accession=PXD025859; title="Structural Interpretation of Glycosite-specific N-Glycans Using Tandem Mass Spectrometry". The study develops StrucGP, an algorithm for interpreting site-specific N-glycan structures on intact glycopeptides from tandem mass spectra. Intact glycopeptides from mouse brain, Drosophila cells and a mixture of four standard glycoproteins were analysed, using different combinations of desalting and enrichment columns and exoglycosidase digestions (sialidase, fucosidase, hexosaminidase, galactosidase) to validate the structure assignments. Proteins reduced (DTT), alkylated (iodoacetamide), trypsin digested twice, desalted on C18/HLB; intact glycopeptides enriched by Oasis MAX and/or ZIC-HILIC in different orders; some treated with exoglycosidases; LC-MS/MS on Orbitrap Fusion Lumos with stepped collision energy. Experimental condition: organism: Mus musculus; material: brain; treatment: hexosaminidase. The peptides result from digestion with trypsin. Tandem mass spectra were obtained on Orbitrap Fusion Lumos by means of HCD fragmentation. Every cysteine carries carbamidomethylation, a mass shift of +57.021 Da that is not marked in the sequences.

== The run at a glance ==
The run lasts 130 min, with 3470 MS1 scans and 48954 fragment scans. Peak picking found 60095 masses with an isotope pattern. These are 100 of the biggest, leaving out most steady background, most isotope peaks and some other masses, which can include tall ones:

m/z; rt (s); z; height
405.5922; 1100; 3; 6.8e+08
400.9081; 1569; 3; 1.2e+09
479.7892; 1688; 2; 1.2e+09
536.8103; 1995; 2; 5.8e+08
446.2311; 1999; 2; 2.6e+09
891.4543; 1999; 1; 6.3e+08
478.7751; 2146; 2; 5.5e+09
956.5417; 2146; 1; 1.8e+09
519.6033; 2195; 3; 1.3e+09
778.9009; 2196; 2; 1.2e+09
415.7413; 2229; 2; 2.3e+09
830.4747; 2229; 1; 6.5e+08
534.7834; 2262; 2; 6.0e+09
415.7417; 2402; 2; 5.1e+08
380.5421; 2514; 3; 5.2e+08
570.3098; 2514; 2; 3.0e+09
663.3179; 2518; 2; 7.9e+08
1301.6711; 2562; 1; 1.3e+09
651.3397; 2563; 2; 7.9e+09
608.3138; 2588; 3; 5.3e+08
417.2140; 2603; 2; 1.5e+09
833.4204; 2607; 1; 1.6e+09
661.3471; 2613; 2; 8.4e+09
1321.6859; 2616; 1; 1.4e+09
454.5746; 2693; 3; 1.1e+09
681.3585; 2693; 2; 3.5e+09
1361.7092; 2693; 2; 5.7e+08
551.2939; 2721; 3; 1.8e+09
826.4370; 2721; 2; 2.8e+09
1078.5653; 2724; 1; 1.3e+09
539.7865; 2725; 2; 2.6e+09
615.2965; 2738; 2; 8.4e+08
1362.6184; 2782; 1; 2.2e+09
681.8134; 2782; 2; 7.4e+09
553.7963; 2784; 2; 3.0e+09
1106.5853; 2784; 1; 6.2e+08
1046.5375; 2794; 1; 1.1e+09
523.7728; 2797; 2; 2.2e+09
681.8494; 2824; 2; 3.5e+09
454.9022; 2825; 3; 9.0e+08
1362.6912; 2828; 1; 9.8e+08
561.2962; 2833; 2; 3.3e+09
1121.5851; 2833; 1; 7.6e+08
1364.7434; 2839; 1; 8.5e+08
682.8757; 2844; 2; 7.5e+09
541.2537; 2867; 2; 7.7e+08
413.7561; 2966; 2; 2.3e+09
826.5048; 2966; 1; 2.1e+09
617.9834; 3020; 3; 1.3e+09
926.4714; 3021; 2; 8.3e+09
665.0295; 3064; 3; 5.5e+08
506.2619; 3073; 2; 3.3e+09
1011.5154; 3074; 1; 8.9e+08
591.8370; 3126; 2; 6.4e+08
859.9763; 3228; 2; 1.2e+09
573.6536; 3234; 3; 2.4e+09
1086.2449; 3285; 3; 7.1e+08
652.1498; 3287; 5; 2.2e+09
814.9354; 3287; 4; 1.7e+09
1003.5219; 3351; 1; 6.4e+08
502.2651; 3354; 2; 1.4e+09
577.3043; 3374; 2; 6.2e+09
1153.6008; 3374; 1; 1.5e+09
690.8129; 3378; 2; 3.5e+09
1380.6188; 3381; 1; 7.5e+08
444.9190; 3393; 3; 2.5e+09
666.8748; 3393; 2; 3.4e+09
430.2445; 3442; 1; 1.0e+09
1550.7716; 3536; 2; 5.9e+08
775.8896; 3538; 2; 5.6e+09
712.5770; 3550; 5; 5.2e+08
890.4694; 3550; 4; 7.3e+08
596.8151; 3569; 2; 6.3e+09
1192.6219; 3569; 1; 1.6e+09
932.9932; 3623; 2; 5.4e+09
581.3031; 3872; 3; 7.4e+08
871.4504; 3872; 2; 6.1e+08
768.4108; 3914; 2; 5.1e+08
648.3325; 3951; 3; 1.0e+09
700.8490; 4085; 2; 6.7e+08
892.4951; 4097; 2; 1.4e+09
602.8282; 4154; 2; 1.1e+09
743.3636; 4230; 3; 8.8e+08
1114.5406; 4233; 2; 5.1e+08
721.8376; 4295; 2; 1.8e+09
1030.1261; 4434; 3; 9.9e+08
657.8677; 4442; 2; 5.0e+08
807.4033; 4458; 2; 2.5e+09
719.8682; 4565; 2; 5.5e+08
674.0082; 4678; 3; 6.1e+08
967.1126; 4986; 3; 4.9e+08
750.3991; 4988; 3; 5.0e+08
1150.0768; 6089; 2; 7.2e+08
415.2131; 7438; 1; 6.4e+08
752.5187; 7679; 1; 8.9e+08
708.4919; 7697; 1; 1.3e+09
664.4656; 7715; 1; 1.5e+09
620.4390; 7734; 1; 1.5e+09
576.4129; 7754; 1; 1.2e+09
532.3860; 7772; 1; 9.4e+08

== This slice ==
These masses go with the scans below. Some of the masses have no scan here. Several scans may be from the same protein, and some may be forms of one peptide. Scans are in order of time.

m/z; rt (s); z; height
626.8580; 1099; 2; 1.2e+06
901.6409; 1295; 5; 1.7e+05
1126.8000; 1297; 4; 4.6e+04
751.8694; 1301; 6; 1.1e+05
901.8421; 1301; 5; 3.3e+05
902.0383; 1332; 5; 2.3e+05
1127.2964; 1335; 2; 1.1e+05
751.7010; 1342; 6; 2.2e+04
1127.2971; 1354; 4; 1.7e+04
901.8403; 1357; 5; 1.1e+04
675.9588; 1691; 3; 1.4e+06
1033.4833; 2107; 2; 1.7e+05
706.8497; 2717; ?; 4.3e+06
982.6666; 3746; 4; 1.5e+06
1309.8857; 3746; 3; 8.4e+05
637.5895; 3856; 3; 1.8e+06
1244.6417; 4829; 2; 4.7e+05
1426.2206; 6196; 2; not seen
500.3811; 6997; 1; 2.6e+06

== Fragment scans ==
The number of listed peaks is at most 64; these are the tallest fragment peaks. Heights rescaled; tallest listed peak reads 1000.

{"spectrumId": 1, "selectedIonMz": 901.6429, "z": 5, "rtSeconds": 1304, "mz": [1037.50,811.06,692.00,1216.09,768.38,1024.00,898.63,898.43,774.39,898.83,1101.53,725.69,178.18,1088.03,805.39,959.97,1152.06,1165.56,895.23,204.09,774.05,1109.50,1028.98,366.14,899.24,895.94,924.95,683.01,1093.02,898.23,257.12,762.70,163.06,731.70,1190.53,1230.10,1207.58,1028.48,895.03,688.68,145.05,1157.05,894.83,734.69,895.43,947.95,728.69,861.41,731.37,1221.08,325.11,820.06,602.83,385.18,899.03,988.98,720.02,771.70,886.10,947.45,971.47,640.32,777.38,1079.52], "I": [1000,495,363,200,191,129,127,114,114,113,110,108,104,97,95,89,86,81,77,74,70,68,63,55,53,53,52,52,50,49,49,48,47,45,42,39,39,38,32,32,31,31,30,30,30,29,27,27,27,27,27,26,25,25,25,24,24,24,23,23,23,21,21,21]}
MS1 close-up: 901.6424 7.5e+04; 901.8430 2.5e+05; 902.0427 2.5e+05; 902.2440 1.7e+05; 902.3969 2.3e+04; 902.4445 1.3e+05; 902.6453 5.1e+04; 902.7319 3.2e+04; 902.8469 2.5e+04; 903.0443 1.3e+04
Leading candidate: HHLLQQQQQQQHQQQQQQQPQQQQQQHQQQQQQQR
Confidence: probable
From: TBC1 domain family member 5 (Tbc1d5, Q80XQ2)
Ion assignments: 257.12 -> internal QQ, 385.18 -> internal QQQ, 640.32 -> b15³⁺, 683.01 -> b16³⁺, 692.00 -> y16³⁺, 725.69 -> b17³⁺, 734.69 -> y17³⁺, 768.38 -> b18³⁺, 777.38 -> y18³⁺, 811.06 -> b19³⁺, 820.06 -> y19³⁺, 886.10 -> b21³⁺, 895.94 -> b14²⁺, 898.23 -> precursor-NH3⁵⁺, 898.43 -> precursor-NH3⁵⁺ isotope, 898.63 -> precursor-NH3⁵⁺ 2nd isotope, 898.83 -> precursor-NH3⁵⁺ 3rd isotope, 924.95 -> y14²⁺, 959.97 -> b15²⁺, 971.47 -> b23³⁺, 988.98 -> y15²⁺, 1024.00 -> b16²⁺, 1028.98 -> y16-NH3²⁺, 1037.50 -> y16²⁺, 1079.52 -> b17-NH3²⁺, 1088.03 -> b17²⁺, 1093.02 -> y17-NH3²⁺, 1101.53 -> y17²⁺, 1152.06 -> b18²⁺, 1157.05 -> y18-NH3²⁺, 1165.56 -> y18²⁺, 1207.58 -> b19-NH3²⁺, 1216.09 -> b19²⁺, 1221.08 -> y19-NH3²⁺

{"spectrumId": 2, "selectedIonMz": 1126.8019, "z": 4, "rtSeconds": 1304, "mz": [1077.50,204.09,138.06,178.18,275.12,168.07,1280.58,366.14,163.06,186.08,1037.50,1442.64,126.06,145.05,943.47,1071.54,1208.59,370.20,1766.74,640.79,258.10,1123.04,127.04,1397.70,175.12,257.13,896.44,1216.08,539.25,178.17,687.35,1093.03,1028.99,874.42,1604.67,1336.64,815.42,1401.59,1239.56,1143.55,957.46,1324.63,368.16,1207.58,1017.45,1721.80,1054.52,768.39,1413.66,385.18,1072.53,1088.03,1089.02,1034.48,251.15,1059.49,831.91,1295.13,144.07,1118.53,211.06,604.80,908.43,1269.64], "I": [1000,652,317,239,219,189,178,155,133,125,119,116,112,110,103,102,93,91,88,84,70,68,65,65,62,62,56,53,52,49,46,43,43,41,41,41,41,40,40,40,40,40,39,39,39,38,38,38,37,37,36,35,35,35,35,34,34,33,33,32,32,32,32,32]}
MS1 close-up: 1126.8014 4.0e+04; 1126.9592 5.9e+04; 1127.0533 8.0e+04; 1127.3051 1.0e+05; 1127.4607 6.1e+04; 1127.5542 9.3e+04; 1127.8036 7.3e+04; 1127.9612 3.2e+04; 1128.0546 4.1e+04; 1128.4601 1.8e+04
The same neutral mass as scan 1, at another charge and at about the same time. Shared peaks include that scan's b17²⁺, b19²⁺ and y16²⁺.
Leading candidate: HHLLQQQQQQQHQQQQQQQPQQQQQQHQQQQQQQR
Confidence: probable
From: TBC1 domain family member 5 (Tbc1d5, Q80XQ2)
Ion assignments: 175.12 -> y1, 251.15 -> b4²⁺, 275.12 -> b2, 370.20 -> b3-H2O, 385.18 -> internal QQQ, 604.80 -> y9²⁺, 687.35 -> y5, 815.42 -> y6, 831.91 -> b13²⁺, 943.47 -> y7, 1028.99 -> y16-NH3²⁺, 1037.50 -> y16²⁺, 1071.54 -> y8, 1088.03 -> b17²⁺, 1093.03 -> y17-NH3²⁺, 1143.55 -> b18-NH3²⁺, 1207.58 -> b19-NH3²⁺, 1208.59 -> y9, 1216.08 -> b19²⁺, 1269.64 -> b10, 1336.64 -> y10, 1397.70 -> b11

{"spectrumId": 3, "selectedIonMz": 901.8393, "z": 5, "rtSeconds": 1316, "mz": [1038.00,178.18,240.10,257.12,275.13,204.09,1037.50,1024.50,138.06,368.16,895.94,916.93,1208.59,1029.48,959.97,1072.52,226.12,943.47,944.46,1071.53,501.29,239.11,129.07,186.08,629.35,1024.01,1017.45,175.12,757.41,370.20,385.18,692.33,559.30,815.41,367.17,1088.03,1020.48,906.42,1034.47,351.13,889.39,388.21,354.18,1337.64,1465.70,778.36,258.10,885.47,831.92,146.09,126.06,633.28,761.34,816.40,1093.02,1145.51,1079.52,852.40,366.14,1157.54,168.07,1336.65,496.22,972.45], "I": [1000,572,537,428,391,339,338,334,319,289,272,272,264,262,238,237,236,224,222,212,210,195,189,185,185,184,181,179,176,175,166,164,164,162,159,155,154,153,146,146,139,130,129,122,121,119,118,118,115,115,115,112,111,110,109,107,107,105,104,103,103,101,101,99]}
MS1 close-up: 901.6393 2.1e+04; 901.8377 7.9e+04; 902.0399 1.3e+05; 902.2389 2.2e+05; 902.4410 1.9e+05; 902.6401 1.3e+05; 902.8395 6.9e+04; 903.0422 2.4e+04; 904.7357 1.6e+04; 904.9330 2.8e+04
Leading candidate: HHLLQQQQQQQHQQQQQQQPQQQQQ[+0.9840]QHQQQQQQQR
Confidence: unlikely
Close rivals: HHLLQQQQQQQHQQQQQQQPQQQQQQ[+0.9840]HQQQQQQQR - unlikely; HHLLQQQQQQQHQQQQQQQPQQQQQQHQQQQQQQR picked at isotope +1 - unlikely; HHLLQQQQQQQHQQQQQQQPQQQ[+0.9840]QQQHQQQQQQQR - unlikely
From: TBC1 domain family member 5 (Tbc1d5, Q80XQ2), if the peptide is right
Ion assignments for the first candidate: 175.12 -> y1, 226.12 -> internal QP, 257.12 -> internal QQ, 275.13 -> b2, 354.18 -> internal QQP, 370.20 -> b3-H2O, 385.18 -> internal QQQ, 388.21 -> b3, 501.29 -> b4, 559.30 -> y4, 629.35 -> b5, 692.33 -> y16³⁺, 757.41 -> b6, 815.41 -> y6, 831.92 -> b13²⁺, 885.47 -> b7, 895.94 -> b14²⁺, 916.93 -> y14-NH3²⁺, 943.47 -> y7, 959.97 -> b15²⁺, 1024.01 -> b16²⁺, 1024.50 -> b16²⁺ isotope, 1029.48 -> y16-NH3²⁺, 1038.00 -> y16²⁺, 1071.53 -> y8, 1079.52 -> y25³⁺, 1088.03 -> b17²⁺, 1157.54 -> y18-NH3²⁺, 1208.59 -> y9, 1336.65 -> y10, 1465.70 -> y11

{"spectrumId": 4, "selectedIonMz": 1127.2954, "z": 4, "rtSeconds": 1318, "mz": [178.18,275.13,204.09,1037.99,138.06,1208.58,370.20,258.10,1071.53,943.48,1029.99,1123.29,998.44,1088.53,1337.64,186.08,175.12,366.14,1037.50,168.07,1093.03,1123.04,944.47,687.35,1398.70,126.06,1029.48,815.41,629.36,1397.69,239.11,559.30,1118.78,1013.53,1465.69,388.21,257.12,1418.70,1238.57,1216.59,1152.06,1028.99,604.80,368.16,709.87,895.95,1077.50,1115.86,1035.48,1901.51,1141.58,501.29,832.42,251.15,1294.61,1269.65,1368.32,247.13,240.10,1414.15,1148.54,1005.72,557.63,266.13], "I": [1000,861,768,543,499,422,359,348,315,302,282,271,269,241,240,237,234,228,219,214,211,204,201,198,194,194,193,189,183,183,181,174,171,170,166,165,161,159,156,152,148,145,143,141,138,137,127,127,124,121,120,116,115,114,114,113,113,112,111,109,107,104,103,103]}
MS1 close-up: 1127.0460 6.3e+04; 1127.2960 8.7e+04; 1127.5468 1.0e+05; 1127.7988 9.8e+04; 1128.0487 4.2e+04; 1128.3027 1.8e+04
Leading candidate: HHLLQQQQQQQHQQQQQ[+0.9840]QQPQQQQQQ[+0.9840]HQQQQQQQR
Confidence: unlikely
Close rivals: HHLLQQQQQQQHQQQQ[+0.9840]QQQPQQQQQQ[+0.9840]HQQQQQQQR - unlikely; HHLLQQQQQQQHQQQQQQQ[+0.9840]PQQQQQQ[+0.9840]HQQQQQQQR - unlikely; HHLLQQQQQQQHQQQQQQQPQQQQQQ[+0.9840]HQQQQQQQR picked at isotope +1 - unlikely
From: TBC1 domain family member 5 (Tbc1d5, Q80XQ2)
Ion assignments for the first candidate: 175.12 -> y1, 247.13 -> a2, 251.15 -> b4²⁺, 257.12 -> internal QQ, 266.13 -> internal QH, 275.13 -> b2, 370.20 -> b3-H2O, 388.21 -> b3, 501.29 -> b4, 559.30 -> y4, 604.80 -> y9²⁺, 629.36 -> b5, 687.35 -> y5, 815.41 -> y6, 895.95 -> b14²⁺, 943.48 -> y7, 1013.53 -> b8, 1029.48 -> y16-NH3²⁺, 1029.99 -> y16-NH3²⁺ isotope, 1037.99 -> y16²⁺, 1071.53 -> y8, 1088.53 -> b17²⁺, 1093.03 -> y34⁴⁺, 1123.04 -> precursor-NH3⁴⁺, 1123.29 -> precursor-NH3⁴⁺ isotope, 1141.58 -> b9, 1208.58 -> y9, 1216.59 -> b19²⁺, 1269.65 -> b10, 1294.61 -> y20²⁺, 1337.64 -> y10, 1397.69 -> b11, 1398.70 -> b11 isotope, 1414.15 -> y22-NH3²⁺, 1465.69 -> y11

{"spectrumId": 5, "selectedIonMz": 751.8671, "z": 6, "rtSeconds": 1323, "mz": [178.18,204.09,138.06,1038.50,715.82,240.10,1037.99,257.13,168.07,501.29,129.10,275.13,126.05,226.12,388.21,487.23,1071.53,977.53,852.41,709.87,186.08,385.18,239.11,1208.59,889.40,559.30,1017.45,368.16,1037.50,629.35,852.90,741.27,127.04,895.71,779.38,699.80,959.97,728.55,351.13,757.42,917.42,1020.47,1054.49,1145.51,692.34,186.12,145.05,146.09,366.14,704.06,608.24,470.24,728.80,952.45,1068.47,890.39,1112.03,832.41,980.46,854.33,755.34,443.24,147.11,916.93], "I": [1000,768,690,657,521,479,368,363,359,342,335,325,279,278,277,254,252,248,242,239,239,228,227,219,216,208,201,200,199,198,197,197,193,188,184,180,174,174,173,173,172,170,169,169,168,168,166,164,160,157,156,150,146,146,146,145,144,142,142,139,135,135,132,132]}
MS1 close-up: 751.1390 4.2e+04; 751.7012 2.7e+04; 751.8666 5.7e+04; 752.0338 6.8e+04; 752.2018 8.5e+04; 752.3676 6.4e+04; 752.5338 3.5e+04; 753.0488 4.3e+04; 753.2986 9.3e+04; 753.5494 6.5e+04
Leading candidate: HHLLQQQQQQQHQQQQQQQPQQ[+0.9840]QQQQHQQQQQQQR picked at isotope +1
Confidence: likely
Close rivals: HHLLQQQQQQ[+0.9840]QHQQQQQQQPQQQQQQHQQQQQQQR picked at isotope +1 - unlikely
From: TBC1 domain family member 5 (Tbc1d5, Q80XQ2), if the peptide is right
Ion assignments for the first candidate: 275.13 -> b2, 385.18 -> internal QQQ, 388.21 -> b3, 443.24 -> b7²⁺, 501.29 -> b4, 559.30 -> y4, 629.35 -> b5, 692.34 -> y16³⁺, 757.42 -> b6, 916.93 -> y14-NH3²⁺, 917.42 -> y14-NH3²⁺ isotope, 959.97 -> b15²⁺, 1037.99 -> y16²⁺, 1038.50 -> y16²⁺ isotope, 1071.53 -> y8, 1208.59 -> y9

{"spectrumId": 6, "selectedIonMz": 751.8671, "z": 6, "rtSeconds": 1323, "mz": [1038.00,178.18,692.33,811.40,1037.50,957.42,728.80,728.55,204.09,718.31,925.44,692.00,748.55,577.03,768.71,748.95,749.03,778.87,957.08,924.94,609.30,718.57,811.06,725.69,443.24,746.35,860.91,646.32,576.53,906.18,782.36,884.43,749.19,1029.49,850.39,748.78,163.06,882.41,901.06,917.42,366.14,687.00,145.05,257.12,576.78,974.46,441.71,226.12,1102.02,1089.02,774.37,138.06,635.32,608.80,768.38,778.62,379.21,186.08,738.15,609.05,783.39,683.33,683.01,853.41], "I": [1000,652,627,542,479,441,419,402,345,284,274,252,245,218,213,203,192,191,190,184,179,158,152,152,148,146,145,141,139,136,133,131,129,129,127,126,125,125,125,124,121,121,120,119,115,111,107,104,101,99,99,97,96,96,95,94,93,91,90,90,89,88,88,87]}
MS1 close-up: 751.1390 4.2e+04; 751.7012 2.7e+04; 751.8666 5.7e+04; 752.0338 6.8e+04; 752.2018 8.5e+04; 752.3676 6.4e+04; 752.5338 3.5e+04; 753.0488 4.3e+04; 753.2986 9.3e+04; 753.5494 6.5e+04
Leading candidate: no peptide assigned

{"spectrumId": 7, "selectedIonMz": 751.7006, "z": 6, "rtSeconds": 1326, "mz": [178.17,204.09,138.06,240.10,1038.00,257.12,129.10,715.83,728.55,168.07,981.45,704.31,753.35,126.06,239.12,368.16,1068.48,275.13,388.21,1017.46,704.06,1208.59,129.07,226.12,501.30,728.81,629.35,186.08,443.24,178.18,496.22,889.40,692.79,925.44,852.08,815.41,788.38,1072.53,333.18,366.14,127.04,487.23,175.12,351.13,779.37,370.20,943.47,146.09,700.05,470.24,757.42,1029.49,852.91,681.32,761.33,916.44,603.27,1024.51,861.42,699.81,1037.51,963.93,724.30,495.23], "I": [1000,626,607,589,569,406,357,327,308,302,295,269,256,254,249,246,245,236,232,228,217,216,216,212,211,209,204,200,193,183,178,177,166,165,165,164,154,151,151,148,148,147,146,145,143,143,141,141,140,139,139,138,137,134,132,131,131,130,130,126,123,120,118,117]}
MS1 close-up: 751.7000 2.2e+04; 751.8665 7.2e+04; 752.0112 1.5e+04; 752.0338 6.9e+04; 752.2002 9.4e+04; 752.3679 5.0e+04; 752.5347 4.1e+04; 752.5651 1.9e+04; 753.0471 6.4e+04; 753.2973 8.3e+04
Leading candidate: HHLLQQQQQQQHQQQQQQQPQQQ[+0.9840]QQQHQQQQQQQR
Confidence: unlikely
Close rivals: HHLLQQQQQQQHQQQQQQQPQQQQQQ[+0.9840]HQQQQQQQR - unlikely; HHLLQQQQQQQHQQQQQQQPQQQQQ[+0.9840]QHQQQQQQQR - unlikely; HHLLQQQQQQQHQQQQQQQPQQQQ[+0.9840]QQHQQQQQQQR - unlikely
The doubt is over which residue is modified.
From: TBC1 domain family member 5 (Tbc1d5, Q80XQ2), if the peptide is right
Ion assignments for the first candidate: 175.12 -> y1, 275.13 -> b2, 370.20 -> b3-H2O, 388.21 -> b3, 443.24 -> b7²⁺, 501.30 -> b4, 629.35 -> b5, 757.42 -> b6, 788.38 -> y12-NH3²⁺, 815.41 -> y6, 852.91 -> y13-NH3²⁺, 861.42 -> y13²⁺, 925.44 -> y14²⁺, 943.47 -> y7, 1029.49 -> y16-NH3²⁺, 1038.00 -> y16²⁺, 1208.59 -> y9

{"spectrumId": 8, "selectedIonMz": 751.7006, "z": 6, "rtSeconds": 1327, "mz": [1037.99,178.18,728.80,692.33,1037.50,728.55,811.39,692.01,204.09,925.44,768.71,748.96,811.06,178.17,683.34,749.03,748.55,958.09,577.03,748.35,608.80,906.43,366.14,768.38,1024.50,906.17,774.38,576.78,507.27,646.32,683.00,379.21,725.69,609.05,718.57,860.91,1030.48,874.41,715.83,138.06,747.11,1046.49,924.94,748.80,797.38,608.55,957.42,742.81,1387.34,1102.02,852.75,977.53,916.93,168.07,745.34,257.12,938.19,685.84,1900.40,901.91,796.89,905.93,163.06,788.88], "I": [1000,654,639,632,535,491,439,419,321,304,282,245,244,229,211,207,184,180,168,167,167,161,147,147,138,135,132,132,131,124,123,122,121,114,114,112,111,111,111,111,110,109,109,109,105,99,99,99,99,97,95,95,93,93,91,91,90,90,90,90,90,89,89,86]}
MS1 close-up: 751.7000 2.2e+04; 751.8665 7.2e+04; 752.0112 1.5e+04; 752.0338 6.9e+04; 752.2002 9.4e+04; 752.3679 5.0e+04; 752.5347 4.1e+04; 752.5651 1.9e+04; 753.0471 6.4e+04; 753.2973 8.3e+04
Leading candidate: HHLLQQQQQ[+0.9840]QQHQQQQQQQPQQQQQQHQQQQQQQR
Confidence: unlikely
Close rivals: HHLLQQQQQQ[+0.9840]QHQQQQQQQPQQQQQQHQQQQQQQR - unlikely; HHLLQQQQQQQ[+0.9840]HQQQQQQQPQQQQQQHQQQQQQQR - unlikely
The doubt is over which residue is modified.
From: TBC1 domain family member 5 (Tbc1d5, Q80XQ2), if the peptide is right
Ion assignments for the first candidate: 379.21 -> b6²⁺, 507.27 -> b8²⁺, 683.34 -> b16³⁺, 692.01 -> y16³⁺, 768.38 -> b12²⁺, 768.71 -> b18³⁺, 796.89 -> y12²⁺, 797.38 -> y12²⁺ isotope, 811.39 -> b19³⁺, 860.91 -> y13²⁺, 924.94 -> y14²⁺, 1024.50 -> b16²⁺, 1037.50 -> y16²⁺, 1037.99 -> y16²⁺ isotope

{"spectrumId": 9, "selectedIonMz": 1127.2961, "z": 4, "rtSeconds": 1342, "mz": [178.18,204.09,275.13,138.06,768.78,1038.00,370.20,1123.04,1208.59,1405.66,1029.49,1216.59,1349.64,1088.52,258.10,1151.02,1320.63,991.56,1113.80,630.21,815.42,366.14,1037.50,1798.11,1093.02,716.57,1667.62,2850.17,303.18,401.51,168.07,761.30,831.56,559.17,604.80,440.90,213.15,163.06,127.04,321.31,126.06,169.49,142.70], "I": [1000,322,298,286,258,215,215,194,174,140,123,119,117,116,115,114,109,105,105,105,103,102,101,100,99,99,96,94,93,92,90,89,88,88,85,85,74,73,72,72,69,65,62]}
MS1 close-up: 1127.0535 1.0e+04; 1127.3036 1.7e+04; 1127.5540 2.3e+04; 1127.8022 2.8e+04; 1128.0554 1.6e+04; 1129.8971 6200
Leading candidate: HHLLQ[+0.9840]QQQQQQHQQQQQQQPQQQQQQHQQQQQQQR picked at isotope +1
Confidence: unlikely
From: TBC1 domain family member 5 (Tbc1d5, Q80XQ2), if the peptide is right
Ion assignments: 275.13 -> b2, 303.18 -> y2, 370.20 -> b3-H2O, 604.80 -> y9²⁺, 815.42 -> y6, 1037.50 -> y16²⁺, 1038.00 -> y16²⁺ isotope, 1088.52 -> b17²⁺, 1093.02 -> y17-NH3²⁺, 1208.59 -> y9, 1216.59 -> b19²⁺, 1320.63 -> b21-NH3²⁺

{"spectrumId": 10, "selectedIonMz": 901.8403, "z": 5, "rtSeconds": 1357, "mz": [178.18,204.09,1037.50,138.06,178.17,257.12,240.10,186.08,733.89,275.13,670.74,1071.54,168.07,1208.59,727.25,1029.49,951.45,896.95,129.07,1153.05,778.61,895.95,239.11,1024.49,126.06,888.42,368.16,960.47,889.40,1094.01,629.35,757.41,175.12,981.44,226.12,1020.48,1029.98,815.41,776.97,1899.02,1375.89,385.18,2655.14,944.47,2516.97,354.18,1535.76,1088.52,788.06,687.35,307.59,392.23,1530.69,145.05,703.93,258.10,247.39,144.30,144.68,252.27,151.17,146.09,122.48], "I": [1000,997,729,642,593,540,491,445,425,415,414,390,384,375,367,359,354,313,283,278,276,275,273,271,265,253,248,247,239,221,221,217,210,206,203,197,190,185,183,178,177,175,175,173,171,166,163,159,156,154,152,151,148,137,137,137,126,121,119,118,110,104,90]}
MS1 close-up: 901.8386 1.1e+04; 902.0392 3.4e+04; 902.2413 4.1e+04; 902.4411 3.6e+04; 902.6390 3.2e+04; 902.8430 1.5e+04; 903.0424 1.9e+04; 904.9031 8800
Leading candidate: HHLLQQQQQQQHQQQ[+0.9840]QQQQPQQQQQQHQQQQQQQR
Confidence: possible
Close rivals: HHLLQQQQQQQ[+0.9840]HQQQQQQQPQQQQQQHQQQQQQQR - unlikely; HHLLQQQQQQ[+0.9840]QHQQQQQQQPQQQQQQHQQQQQQQR - unlikely; HHLLQQQQQ[+0.9840]QQHQQQQQQQPQQQQQQHQQQQQQQR - unlikely
The doubt is over which residue is modified.
From: TBC1 domain family member 5 (Tbc1d5, Q80XQ2), if the peptide is right
Ion assignments for the first candidate: 175.12 -> y1, 275.13 -> b2, 354.18 -> internal QQP, 385.18 -> internal QQQ, 629.35 -> b5, 687.35 -> y5, 757.41 -> b6, 815.41 -> y6, 895.95 -> b14²⁺, 951.45 -> b15-H2O²⁺, 960.47 -> b15²⁺, 1024.49 -> b16²⁺, 1037.50 -> y16²⁺, 1071.54 -> y8, 1088.52 -> b17²⁺, 1208.59 -> y9

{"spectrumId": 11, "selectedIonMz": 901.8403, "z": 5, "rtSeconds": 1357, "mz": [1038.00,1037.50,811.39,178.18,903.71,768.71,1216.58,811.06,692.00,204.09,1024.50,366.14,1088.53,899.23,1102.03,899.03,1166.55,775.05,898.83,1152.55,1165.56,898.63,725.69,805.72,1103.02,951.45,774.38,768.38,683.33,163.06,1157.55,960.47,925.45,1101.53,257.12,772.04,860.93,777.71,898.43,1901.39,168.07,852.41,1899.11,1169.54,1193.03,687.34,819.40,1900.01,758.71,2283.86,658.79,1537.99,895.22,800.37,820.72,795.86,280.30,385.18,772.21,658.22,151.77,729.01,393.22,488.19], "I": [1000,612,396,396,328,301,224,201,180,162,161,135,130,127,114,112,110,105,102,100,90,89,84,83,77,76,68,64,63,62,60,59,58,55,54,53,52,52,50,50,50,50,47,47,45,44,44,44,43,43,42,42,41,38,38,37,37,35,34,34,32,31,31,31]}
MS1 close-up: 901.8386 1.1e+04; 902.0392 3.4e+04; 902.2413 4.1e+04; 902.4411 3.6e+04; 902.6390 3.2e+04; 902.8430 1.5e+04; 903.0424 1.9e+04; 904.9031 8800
Leading candidate: HHLLQQ[+0.9840]QQQQQHQQQQQQQPQQQQQQHQQQQQQQR
Confidence: unlikely
Close rivals: HHLLQ[+0.9840]QQQQQQHQQQQQQQPQQQQQQHQQQQQQQR - unlikely; HHLLQQQQ[+0.9840]QQQHQQQQQQQPQQQQQQHQQQQQQQR - unlikely; HHLLQQQ[+0.9840]QQQQHQQQQQQQPQQQQQQHQQQQQQQR - unlikely
The doubt is over which residue is modified.
From: TBC1 domain family member 5 (Tbc1d5, Q80XQ2), if the peptide is right
Ion assignments for the first candidate: 385.18 -> internal QQQ, 683.33 -> b16³⁺, 692.00 -> y16³⁺, 768.38 -> b12²⁺, 768.71 -> b18³⁺, 811.39 -> b19³⁺, 852.41 -> y13-NH3²⁺, 860.93 -> y13²⁺, 898.43 -> precursor-NH3⁵⁺, 898.63 -> precursor-NH3⁵⁺ isotope, 898.83 -> precursor-NH3⁵⁺ 2nd isotope, 899.03 -> precursor-NH3⁵⁺ 3rd isotope, 951.45 -> b15-H2O²⁺, 960.47 -> b15²⁺, 1024.50 -> b16²⁺, 1037.50 -> y16²⁺, 1038.00 -> y16²⁺ isotope, 1088.53 -> b17²⁺, 1101.53 -> y17²⁺, 1102.03 -> y17²⁺ isotope, 1152.55 -> b18²⁺, 1165.56 -> y18²⁺, 1216.58 -> b19²⁺, 1901.39 -> b30-NH3²⁺

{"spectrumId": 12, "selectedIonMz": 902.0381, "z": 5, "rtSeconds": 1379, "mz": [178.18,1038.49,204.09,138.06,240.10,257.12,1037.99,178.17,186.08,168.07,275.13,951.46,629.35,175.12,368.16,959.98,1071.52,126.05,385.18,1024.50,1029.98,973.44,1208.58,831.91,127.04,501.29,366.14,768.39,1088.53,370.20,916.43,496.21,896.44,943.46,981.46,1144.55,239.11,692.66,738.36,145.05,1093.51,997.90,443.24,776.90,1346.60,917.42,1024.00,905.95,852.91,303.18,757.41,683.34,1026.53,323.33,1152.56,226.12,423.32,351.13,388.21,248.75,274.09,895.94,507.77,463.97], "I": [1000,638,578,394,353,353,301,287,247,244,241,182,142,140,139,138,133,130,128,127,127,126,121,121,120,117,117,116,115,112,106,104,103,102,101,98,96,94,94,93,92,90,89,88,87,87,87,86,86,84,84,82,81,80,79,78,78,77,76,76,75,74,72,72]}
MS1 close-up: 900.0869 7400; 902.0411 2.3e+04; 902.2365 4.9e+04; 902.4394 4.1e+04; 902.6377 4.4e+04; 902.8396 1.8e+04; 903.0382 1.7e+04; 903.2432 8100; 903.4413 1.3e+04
Leading candidate: HHLLQQQQQQQHQQQQ[+0.9840]QQQPQQQQQQHQQQQQQQR picked at isotope +1
Confidence: unlikely
Close rivals: HHLLQQQQQQQHQQQQQQQPQ[+0.9840]QQQQQHQQQQQQQR picked at isotope +1 - unlikely; HHLLQQQQQQQHQQQQQ[+0.9840]QQPQ[+0.9840]QQQQQHQQQQQQQR - unlikely; HHLLQQQQQQQHQQQQ[+0.9840]QQQPQQQ[+0.9840]QQQHQQQQQQQR - unlikely
From: TBC1 domain family member 5 (Tbc1d5, Q80XQ2), if the peptide is right
Ion assignments for the first candidate: 175.12 -> y1, 275.13 -> b2, 303.18 -> y2, 370.20 -> b3-H2O, 385.18 -> internal QQQ, 388.21 -> b3, 443.24 -> b7²⁺, 501.29 -> b4, 629.35 -> b5, 683.34 -> b16³⁺, 757.41 -> b6, 831.91 -> b13²⁺, 895.94 -> b14²⁺, 896.44 -> b14²⁺ isotope, 916.43 -> y14-NH3²⁺, 943.46 -> y7, 951.46 -> b15-NH3²⁺, 959.98 -> b15²⁺, 1024.50 -> b16²⁺, 1071.52 -> y8, 1088.53 -> b17²⁺, 1152.56 -> b18²⁺, 1208.58 -> y9

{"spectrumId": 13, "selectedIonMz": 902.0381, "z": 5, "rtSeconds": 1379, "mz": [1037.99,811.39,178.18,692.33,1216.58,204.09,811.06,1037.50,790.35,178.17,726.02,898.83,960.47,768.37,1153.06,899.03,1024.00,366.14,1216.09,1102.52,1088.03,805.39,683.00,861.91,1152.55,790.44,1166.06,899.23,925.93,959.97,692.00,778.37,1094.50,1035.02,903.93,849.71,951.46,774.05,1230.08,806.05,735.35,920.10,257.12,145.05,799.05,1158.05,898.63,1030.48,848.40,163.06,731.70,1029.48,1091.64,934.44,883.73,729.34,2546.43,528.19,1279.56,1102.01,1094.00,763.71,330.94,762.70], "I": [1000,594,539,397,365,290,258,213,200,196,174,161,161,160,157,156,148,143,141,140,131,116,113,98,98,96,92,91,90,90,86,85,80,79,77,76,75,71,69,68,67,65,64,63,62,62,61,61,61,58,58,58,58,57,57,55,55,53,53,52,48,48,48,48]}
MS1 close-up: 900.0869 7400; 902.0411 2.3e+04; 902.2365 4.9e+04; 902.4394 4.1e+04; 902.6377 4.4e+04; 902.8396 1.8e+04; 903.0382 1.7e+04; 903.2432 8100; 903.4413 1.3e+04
Leading candidate: HHLLQQQQQQQHQQQQQQQPQ[+0.9840]QQQQQHQQQQQQQR picked at isotope +1
Confidence: possible
From: TBC1 domain family member 5 (Tbc1d5, Q80XQ2), if the peptide is right
Ion assignments: 683.00 -> b16³⁺, 692.33 -> y16³⁺, 768.37 -> b18³⁺, 811.06 -> b19³⁺, 811.39 -> b19³⁺ isotope, 951.46 -> b15-NH3²⁺, 959.97 -> b15²⁺, 960.47 -> b15²⁺ isotope, 1024.00 -> b16²⁺, 1029.48 -> y16-NH3²⁺, 1037.99 -> y16²⁺, 1088.03 -> b17²⁺, 1102.01 -> y17²⁺, 1102.52 -> y17²⁺ isotope, 1166.06 -> y18²⁺, 1216.09 -> b19²⁺, 1216.58 -> b19²⁺ isotope, 1230.08 -> y19²⁺

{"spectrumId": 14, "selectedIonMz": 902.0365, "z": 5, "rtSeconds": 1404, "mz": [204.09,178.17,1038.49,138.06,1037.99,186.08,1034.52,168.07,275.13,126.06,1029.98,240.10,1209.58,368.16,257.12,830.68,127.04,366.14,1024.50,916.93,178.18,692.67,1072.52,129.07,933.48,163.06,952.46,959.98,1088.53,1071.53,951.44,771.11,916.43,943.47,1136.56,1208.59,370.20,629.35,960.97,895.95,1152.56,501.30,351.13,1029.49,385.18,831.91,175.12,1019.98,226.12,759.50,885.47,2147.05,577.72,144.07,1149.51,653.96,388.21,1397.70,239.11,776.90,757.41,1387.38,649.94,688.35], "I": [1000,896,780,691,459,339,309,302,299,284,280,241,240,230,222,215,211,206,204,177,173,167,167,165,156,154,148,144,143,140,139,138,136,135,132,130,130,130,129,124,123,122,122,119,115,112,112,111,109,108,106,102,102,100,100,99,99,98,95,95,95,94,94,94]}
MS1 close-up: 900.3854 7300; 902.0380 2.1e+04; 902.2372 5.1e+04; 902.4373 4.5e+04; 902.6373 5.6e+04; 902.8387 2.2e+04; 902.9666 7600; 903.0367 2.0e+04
Leading candidate: HHLLQQQQQQQHQQQQ[+0.9840]QQQPQQQ[+0.9840]QQQHQQQQQQQR
Confidence: unlikely
Close rivals: HHLLQQQQQQQHQQQQ[+0.9840]QQQPQQ[+0.9840]QQQQHQQQQQQQR - unlikely; HHLLQQQQQQQHQQQQ[+0.9840]QQQPQ[+0.9840]QQQQQHQQQQQQQR - unlikely; HHLLQQQQQQQHQQQQ[+0.9840]QQQPQQQQ[+0.9840]QQHQQQQQQQR - unlikely
The doubt is over which residue is modified.
From: TBC1 domain family member 5 (Tbc1d5, Q80XQ2), if the peptide is right
Ion assignments for the first candidate: 175.12 -> y1, 275.13 -> b2, 370.20 -> b3-H2O, 385.18 -> internal QQQ, 388.21 -> b3, 501.30 -> b4, 629.35 -> b5, 757.41 -> b6, 831.91 -> b13²⁺, 885.47 -> b7, 895.95 -> b14²⁺, 916.93 -> y14-NH3²⁺, 943.47 -> y7, 959.98 -> b15²⁺, 1024.50 -> b16²⁺, 1029.49 -> y16-NH3²⁺, 1029.98 -> y16-NH3²⁺ isotope, 1037.99 -> y16²⁺, 1038.49 -> y16²⁺ isotope, 1071.53 -> y8, 1088.53 -> b17²⁺, 1152.56 -> b18²⁺, 1208.59 -> y9, 1397.70 -> b11

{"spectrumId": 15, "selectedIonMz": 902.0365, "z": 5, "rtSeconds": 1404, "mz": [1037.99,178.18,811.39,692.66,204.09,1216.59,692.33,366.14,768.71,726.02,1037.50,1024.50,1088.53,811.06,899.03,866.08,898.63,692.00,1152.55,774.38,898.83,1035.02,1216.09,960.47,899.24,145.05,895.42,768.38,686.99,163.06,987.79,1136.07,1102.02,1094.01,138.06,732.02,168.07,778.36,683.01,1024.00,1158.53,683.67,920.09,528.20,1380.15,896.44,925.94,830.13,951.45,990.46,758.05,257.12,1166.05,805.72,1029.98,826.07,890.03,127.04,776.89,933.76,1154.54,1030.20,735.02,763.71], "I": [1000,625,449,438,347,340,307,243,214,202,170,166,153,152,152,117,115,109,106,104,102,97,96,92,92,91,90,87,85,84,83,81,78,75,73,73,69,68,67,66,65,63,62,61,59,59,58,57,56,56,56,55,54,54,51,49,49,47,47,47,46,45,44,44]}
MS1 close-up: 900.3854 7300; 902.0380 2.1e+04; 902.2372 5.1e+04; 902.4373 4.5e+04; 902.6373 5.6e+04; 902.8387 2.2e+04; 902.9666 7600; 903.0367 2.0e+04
Leading candidate: no peptide assigned

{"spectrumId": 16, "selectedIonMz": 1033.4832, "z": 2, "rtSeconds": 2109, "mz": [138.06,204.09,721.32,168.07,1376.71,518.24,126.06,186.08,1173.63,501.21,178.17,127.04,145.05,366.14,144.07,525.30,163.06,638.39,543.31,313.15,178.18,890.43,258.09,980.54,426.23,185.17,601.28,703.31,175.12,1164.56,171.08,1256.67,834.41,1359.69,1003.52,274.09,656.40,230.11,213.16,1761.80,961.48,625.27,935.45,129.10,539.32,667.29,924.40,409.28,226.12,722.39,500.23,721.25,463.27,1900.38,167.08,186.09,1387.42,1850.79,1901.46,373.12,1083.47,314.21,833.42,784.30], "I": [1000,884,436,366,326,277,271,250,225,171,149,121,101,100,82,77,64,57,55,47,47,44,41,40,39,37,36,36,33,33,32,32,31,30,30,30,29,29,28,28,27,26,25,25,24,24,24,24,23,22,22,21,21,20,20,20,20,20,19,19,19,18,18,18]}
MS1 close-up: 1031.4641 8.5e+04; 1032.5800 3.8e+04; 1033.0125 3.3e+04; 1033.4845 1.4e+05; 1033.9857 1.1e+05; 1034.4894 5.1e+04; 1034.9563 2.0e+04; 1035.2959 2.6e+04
Leading candidate: LVTQTIPCN[+892.3172]K
Confidence: probable
From: ADP-ribosyl cyclase/cyclic ADP-ribose hydrolase 1 (Cd38, P56528)
Ion assignments: 129.10 -> y1-H2O, 138.06 -> HexNAc fragment, 144.07 -> HexNAc fragment, 168.07 -> HexNAc-2H2O, 185.17 -> a2, 186.08 -> HexNAc-H2O, 204.09 -> HexNAc, 213.16 -> b2, 230.11 -> internal TQ, 258.09 -> internal PC, 314.21 -> b3, 366.14 -> HexHexNAc, 500.23 -> y4-H2O, 501.21 -> y4-NH3, 518.24 -> y4, 525.30 -> b5-H2O, 543.31 -> b5, 638.39 -> b6-H2O, 656.40 -> b6, 961.48 -> y8, 1173.63 -> Y0, 1376.71 -> Y1

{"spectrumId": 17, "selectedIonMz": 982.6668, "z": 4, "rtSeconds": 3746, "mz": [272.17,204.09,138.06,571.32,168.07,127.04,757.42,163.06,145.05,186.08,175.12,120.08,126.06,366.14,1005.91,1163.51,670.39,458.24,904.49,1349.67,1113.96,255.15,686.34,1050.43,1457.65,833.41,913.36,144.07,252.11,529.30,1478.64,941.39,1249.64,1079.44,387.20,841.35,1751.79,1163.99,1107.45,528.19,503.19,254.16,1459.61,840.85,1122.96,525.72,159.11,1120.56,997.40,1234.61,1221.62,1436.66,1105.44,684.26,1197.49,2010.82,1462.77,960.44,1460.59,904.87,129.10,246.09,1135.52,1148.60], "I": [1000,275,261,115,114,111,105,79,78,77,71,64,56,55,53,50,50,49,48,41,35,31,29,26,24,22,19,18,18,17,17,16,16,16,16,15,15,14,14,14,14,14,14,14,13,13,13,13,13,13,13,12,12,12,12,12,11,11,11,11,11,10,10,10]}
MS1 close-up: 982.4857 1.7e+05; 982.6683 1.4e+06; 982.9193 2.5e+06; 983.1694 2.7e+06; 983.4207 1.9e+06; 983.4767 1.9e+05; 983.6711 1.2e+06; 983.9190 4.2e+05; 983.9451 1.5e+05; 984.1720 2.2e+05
Leading candidate: no confident match

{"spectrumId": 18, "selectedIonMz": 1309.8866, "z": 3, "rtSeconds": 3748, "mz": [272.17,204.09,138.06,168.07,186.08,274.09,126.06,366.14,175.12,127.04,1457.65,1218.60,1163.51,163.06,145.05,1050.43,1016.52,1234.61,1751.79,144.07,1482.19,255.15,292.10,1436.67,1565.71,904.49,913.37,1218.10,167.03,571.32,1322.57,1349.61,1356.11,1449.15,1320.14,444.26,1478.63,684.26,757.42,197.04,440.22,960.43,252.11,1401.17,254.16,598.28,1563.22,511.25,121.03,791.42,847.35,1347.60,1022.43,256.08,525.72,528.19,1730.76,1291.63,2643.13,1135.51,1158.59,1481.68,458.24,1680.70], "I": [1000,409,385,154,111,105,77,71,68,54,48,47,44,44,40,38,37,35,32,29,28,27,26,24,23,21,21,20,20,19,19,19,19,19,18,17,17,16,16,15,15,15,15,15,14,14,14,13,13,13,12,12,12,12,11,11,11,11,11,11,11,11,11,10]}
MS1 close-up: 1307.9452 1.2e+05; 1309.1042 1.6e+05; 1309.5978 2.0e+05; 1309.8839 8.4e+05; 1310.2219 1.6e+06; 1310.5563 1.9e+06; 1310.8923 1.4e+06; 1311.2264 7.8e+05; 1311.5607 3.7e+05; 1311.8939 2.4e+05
Leading candidate: HNNDTQHIWESDSNEFSVIADPR, glycosylated (about 1216 Da of glycan, composition uncertain)
Confidence: probable
From: Endoplasmin (Hsp90b1, P08113)
Ion assignments: 138.06 -> HexNAc fragment, 144.07 -> HexNAc fragment, 168.07 -> HexNAc-2H2O, 175.12 -> y1, 186.08 -> HexNAc-H2O, 204.09 -> HexNAc, 252.11 -> b2, 254.16 -> y2-H2O, 255.15 -> y2-NH3, 272.17 -> y2, 366.14 -> HexHexNAc, 458.24 -> y4, 528.19 -> Hex2HexNAc, 571.32 -> y5, 757.42 -> y7, 847.35 -> b7, 904.49 -> y8, 960.43 -> b8, 1234.61 -> y11, 1356.11 -> Y0²⁺, 1436.67 -> y13, 1457.65 -> Y1²⁺, 1565.71 -> y14, 1751.79 -> y15

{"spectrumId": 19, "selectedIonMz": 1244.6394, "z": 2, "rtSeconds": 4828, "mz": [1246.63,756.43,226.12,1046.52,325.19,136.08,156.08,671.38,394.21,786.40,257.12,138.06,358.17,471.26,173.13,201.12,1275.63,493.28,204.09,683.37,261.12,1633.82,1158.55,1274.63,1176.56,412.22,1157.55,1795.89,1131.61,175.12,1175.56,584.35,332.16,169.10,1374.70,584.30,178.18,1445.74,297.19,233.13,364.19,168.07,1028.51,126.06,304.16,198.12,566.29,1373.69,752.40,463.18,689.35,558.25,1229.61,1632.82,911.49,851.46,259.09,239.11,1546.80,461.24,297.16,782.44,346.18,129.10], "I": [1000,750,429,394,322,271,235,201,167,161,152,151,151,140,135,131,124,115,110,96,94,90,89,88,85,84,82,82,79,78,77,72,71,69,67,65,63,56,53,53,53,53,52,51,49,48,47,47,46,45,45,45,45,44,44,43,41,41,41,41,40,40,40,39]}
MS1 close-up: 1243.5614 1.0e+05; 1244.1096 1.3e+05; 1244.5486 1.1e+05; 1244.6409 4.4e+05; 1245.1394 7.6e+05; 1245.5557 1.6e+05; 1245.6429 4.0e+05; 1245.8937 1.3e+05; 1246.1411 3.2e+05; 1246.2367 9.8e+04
Leading candidate: no peptide assigned

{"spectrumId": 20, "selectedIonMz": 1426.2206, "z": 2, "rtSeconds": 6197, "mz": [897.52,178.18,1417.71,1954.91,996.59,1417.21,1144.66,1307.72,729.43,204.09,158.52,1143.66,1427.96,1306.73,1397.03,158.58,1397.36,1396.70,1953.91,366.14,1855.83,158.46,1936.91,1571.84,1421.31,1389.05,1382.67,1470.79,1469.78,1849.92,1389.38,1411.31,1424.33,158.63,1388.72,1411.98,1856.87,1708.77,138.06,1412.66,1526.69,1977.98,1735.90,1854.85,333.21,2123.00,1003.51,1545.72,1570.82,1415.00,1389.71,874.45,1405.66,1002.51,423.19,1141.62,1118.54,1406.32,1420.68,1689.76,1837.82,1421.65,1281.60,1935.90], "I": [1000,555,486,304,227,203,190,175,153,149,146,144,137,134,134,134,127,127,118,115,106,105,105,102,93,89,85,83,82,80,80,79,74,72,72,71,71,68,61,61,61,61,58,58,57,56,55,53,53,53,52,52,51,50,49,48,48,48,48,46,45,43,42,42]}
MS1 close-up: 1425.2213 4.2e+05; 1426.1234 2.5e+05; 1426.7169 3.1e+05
Leading candidate: IVSSASTDLQDYTYYFVPAPWLSVK picked at isotope +1
Confidence: likely
Close rivals: IVSSASTDLQ[+0.9840]DYTYYFVPAPWLSVK - unlikely
The 1 Da shift has two readings: isotope or deamidation.
From: AP-2 complex subunit alpha-1 (Ap2a1, P17426), if the peptide is right
Ion assignments for the first candidate: 333.21 -> y3, 729.43 -> y6, 874.45 -> b9, 897.52 -> y8, 996.59 -> y9, 1002.51 -> b10, 1003.51 -> b10 isotope, 1143.66 -> y10, 1144.66 -> y10 isotope, 1306.73 -> y11, 1307.72 -> y11 isotope, 1417.21 -> precursor-NH3²⁺, 1417.71 -> precursor-NH3²⁺ isotope, 1469.78 -> y12, 1470.79 -> y12 isotope, 1526.69 -> b14-H2O, 1570.82 -> y13, 1571.84 -> y13 isotope, 1689.76 -> b15-H2O, 1837.82 -> b16-NH3, 1854.85 -> b16, 1935.90 -> b17-H2O, 1936.91 -> b17-H2O isotope, 1953.91 -> b17, 1954.91 -> b17 isotope

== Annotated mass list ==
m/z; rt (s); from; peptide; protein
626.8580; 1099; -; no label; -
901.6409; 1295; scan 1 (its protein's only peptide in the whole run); HHLLQQQQQQQHQQQQQQQPQQQQQQHQQQQQQQR; Tbc1d5 (rests on one peptide)
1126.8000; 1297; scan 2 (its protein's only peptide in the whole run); HHLLQQQQQQQHQQQQQQQPQQQQQQHQQQQQQQR; Tbc1d5 (rests on one peptide)
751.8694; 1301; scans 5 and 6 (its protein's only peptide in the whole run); HHLLQQQQQQQHQQQQQQQPQQ[+0.9840]QQQQHQQQQQQQR picked at isotope +1 (uncertain); Tbc1d5, if the peptide is right (rests on one peptide)
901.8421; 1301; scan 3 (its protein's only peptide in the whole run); HHLLQQQQQQQHQQQQQQQPQQQQQ[+0.9840]QHQQQQQQQR (only a guess); Tbc1d5, if the peptide is right (rests on one peptide)
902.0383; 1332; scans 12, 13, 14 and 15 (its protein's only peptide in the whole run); HHLLQQQQQQQHQQQQQQQPQ[+0.9840]QQQQQHQQQQQQQR picked at isotope +1 (only a guess); Tbc1d5, if the peptide is right (rests on one peptide)
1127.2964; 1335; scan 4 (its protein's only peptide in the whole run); HHLLQQQQQQQHQQQQQ[+0.9840]QQPQQQQQQ[+0.9840]HQQQQQQQR (modification uncertain); Tbc1d5 (rests on one peptide)
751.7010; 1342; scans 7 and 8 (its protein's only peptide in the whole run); HHLLQQQQQ[+0.9840]QQHQQQQQQQPQQQQQQHQQQQQQQR (only a guess); Tbc1d5, if the peptide is right (rests on one peptide)
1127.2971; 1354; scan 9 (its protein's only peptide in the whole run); HHLLQ[+0.9840]QQQQQQHQQQQQQQPQQQQQQHQQQQQQQR picked at isotope +1 (only a guess); Tbc1d5, if the peptide is right (rests on one peptide)
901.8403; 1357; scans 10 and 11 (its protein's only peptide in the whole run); HHLLQQQQQQQHQQQ[+0.9840]QQQQPQQQQQQHQQQQQQQR (only a guess); Tbc1d5, if the peptide is right (rests on one peptide)
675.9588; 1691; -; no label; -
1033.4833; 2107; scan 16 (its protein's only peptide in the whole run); LVTQTIPCN[+892.3172]K; Cd38 (rests on one peptide)
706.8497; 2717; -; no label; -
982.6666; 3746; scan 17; no label; -
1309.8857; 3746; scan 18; HNNDTQHIWESDSNEFSVIADPR with an N-glycan of about 1216 Da, composition not settled; Hsp90b1
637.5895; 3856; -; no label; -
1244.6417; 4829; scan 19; no label; -
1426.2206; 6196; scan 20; IVSSASTDLQDYTYYFVPAPWLSVK picked at isotope +1 (uncertain); Ap2a1, if the peptide is right
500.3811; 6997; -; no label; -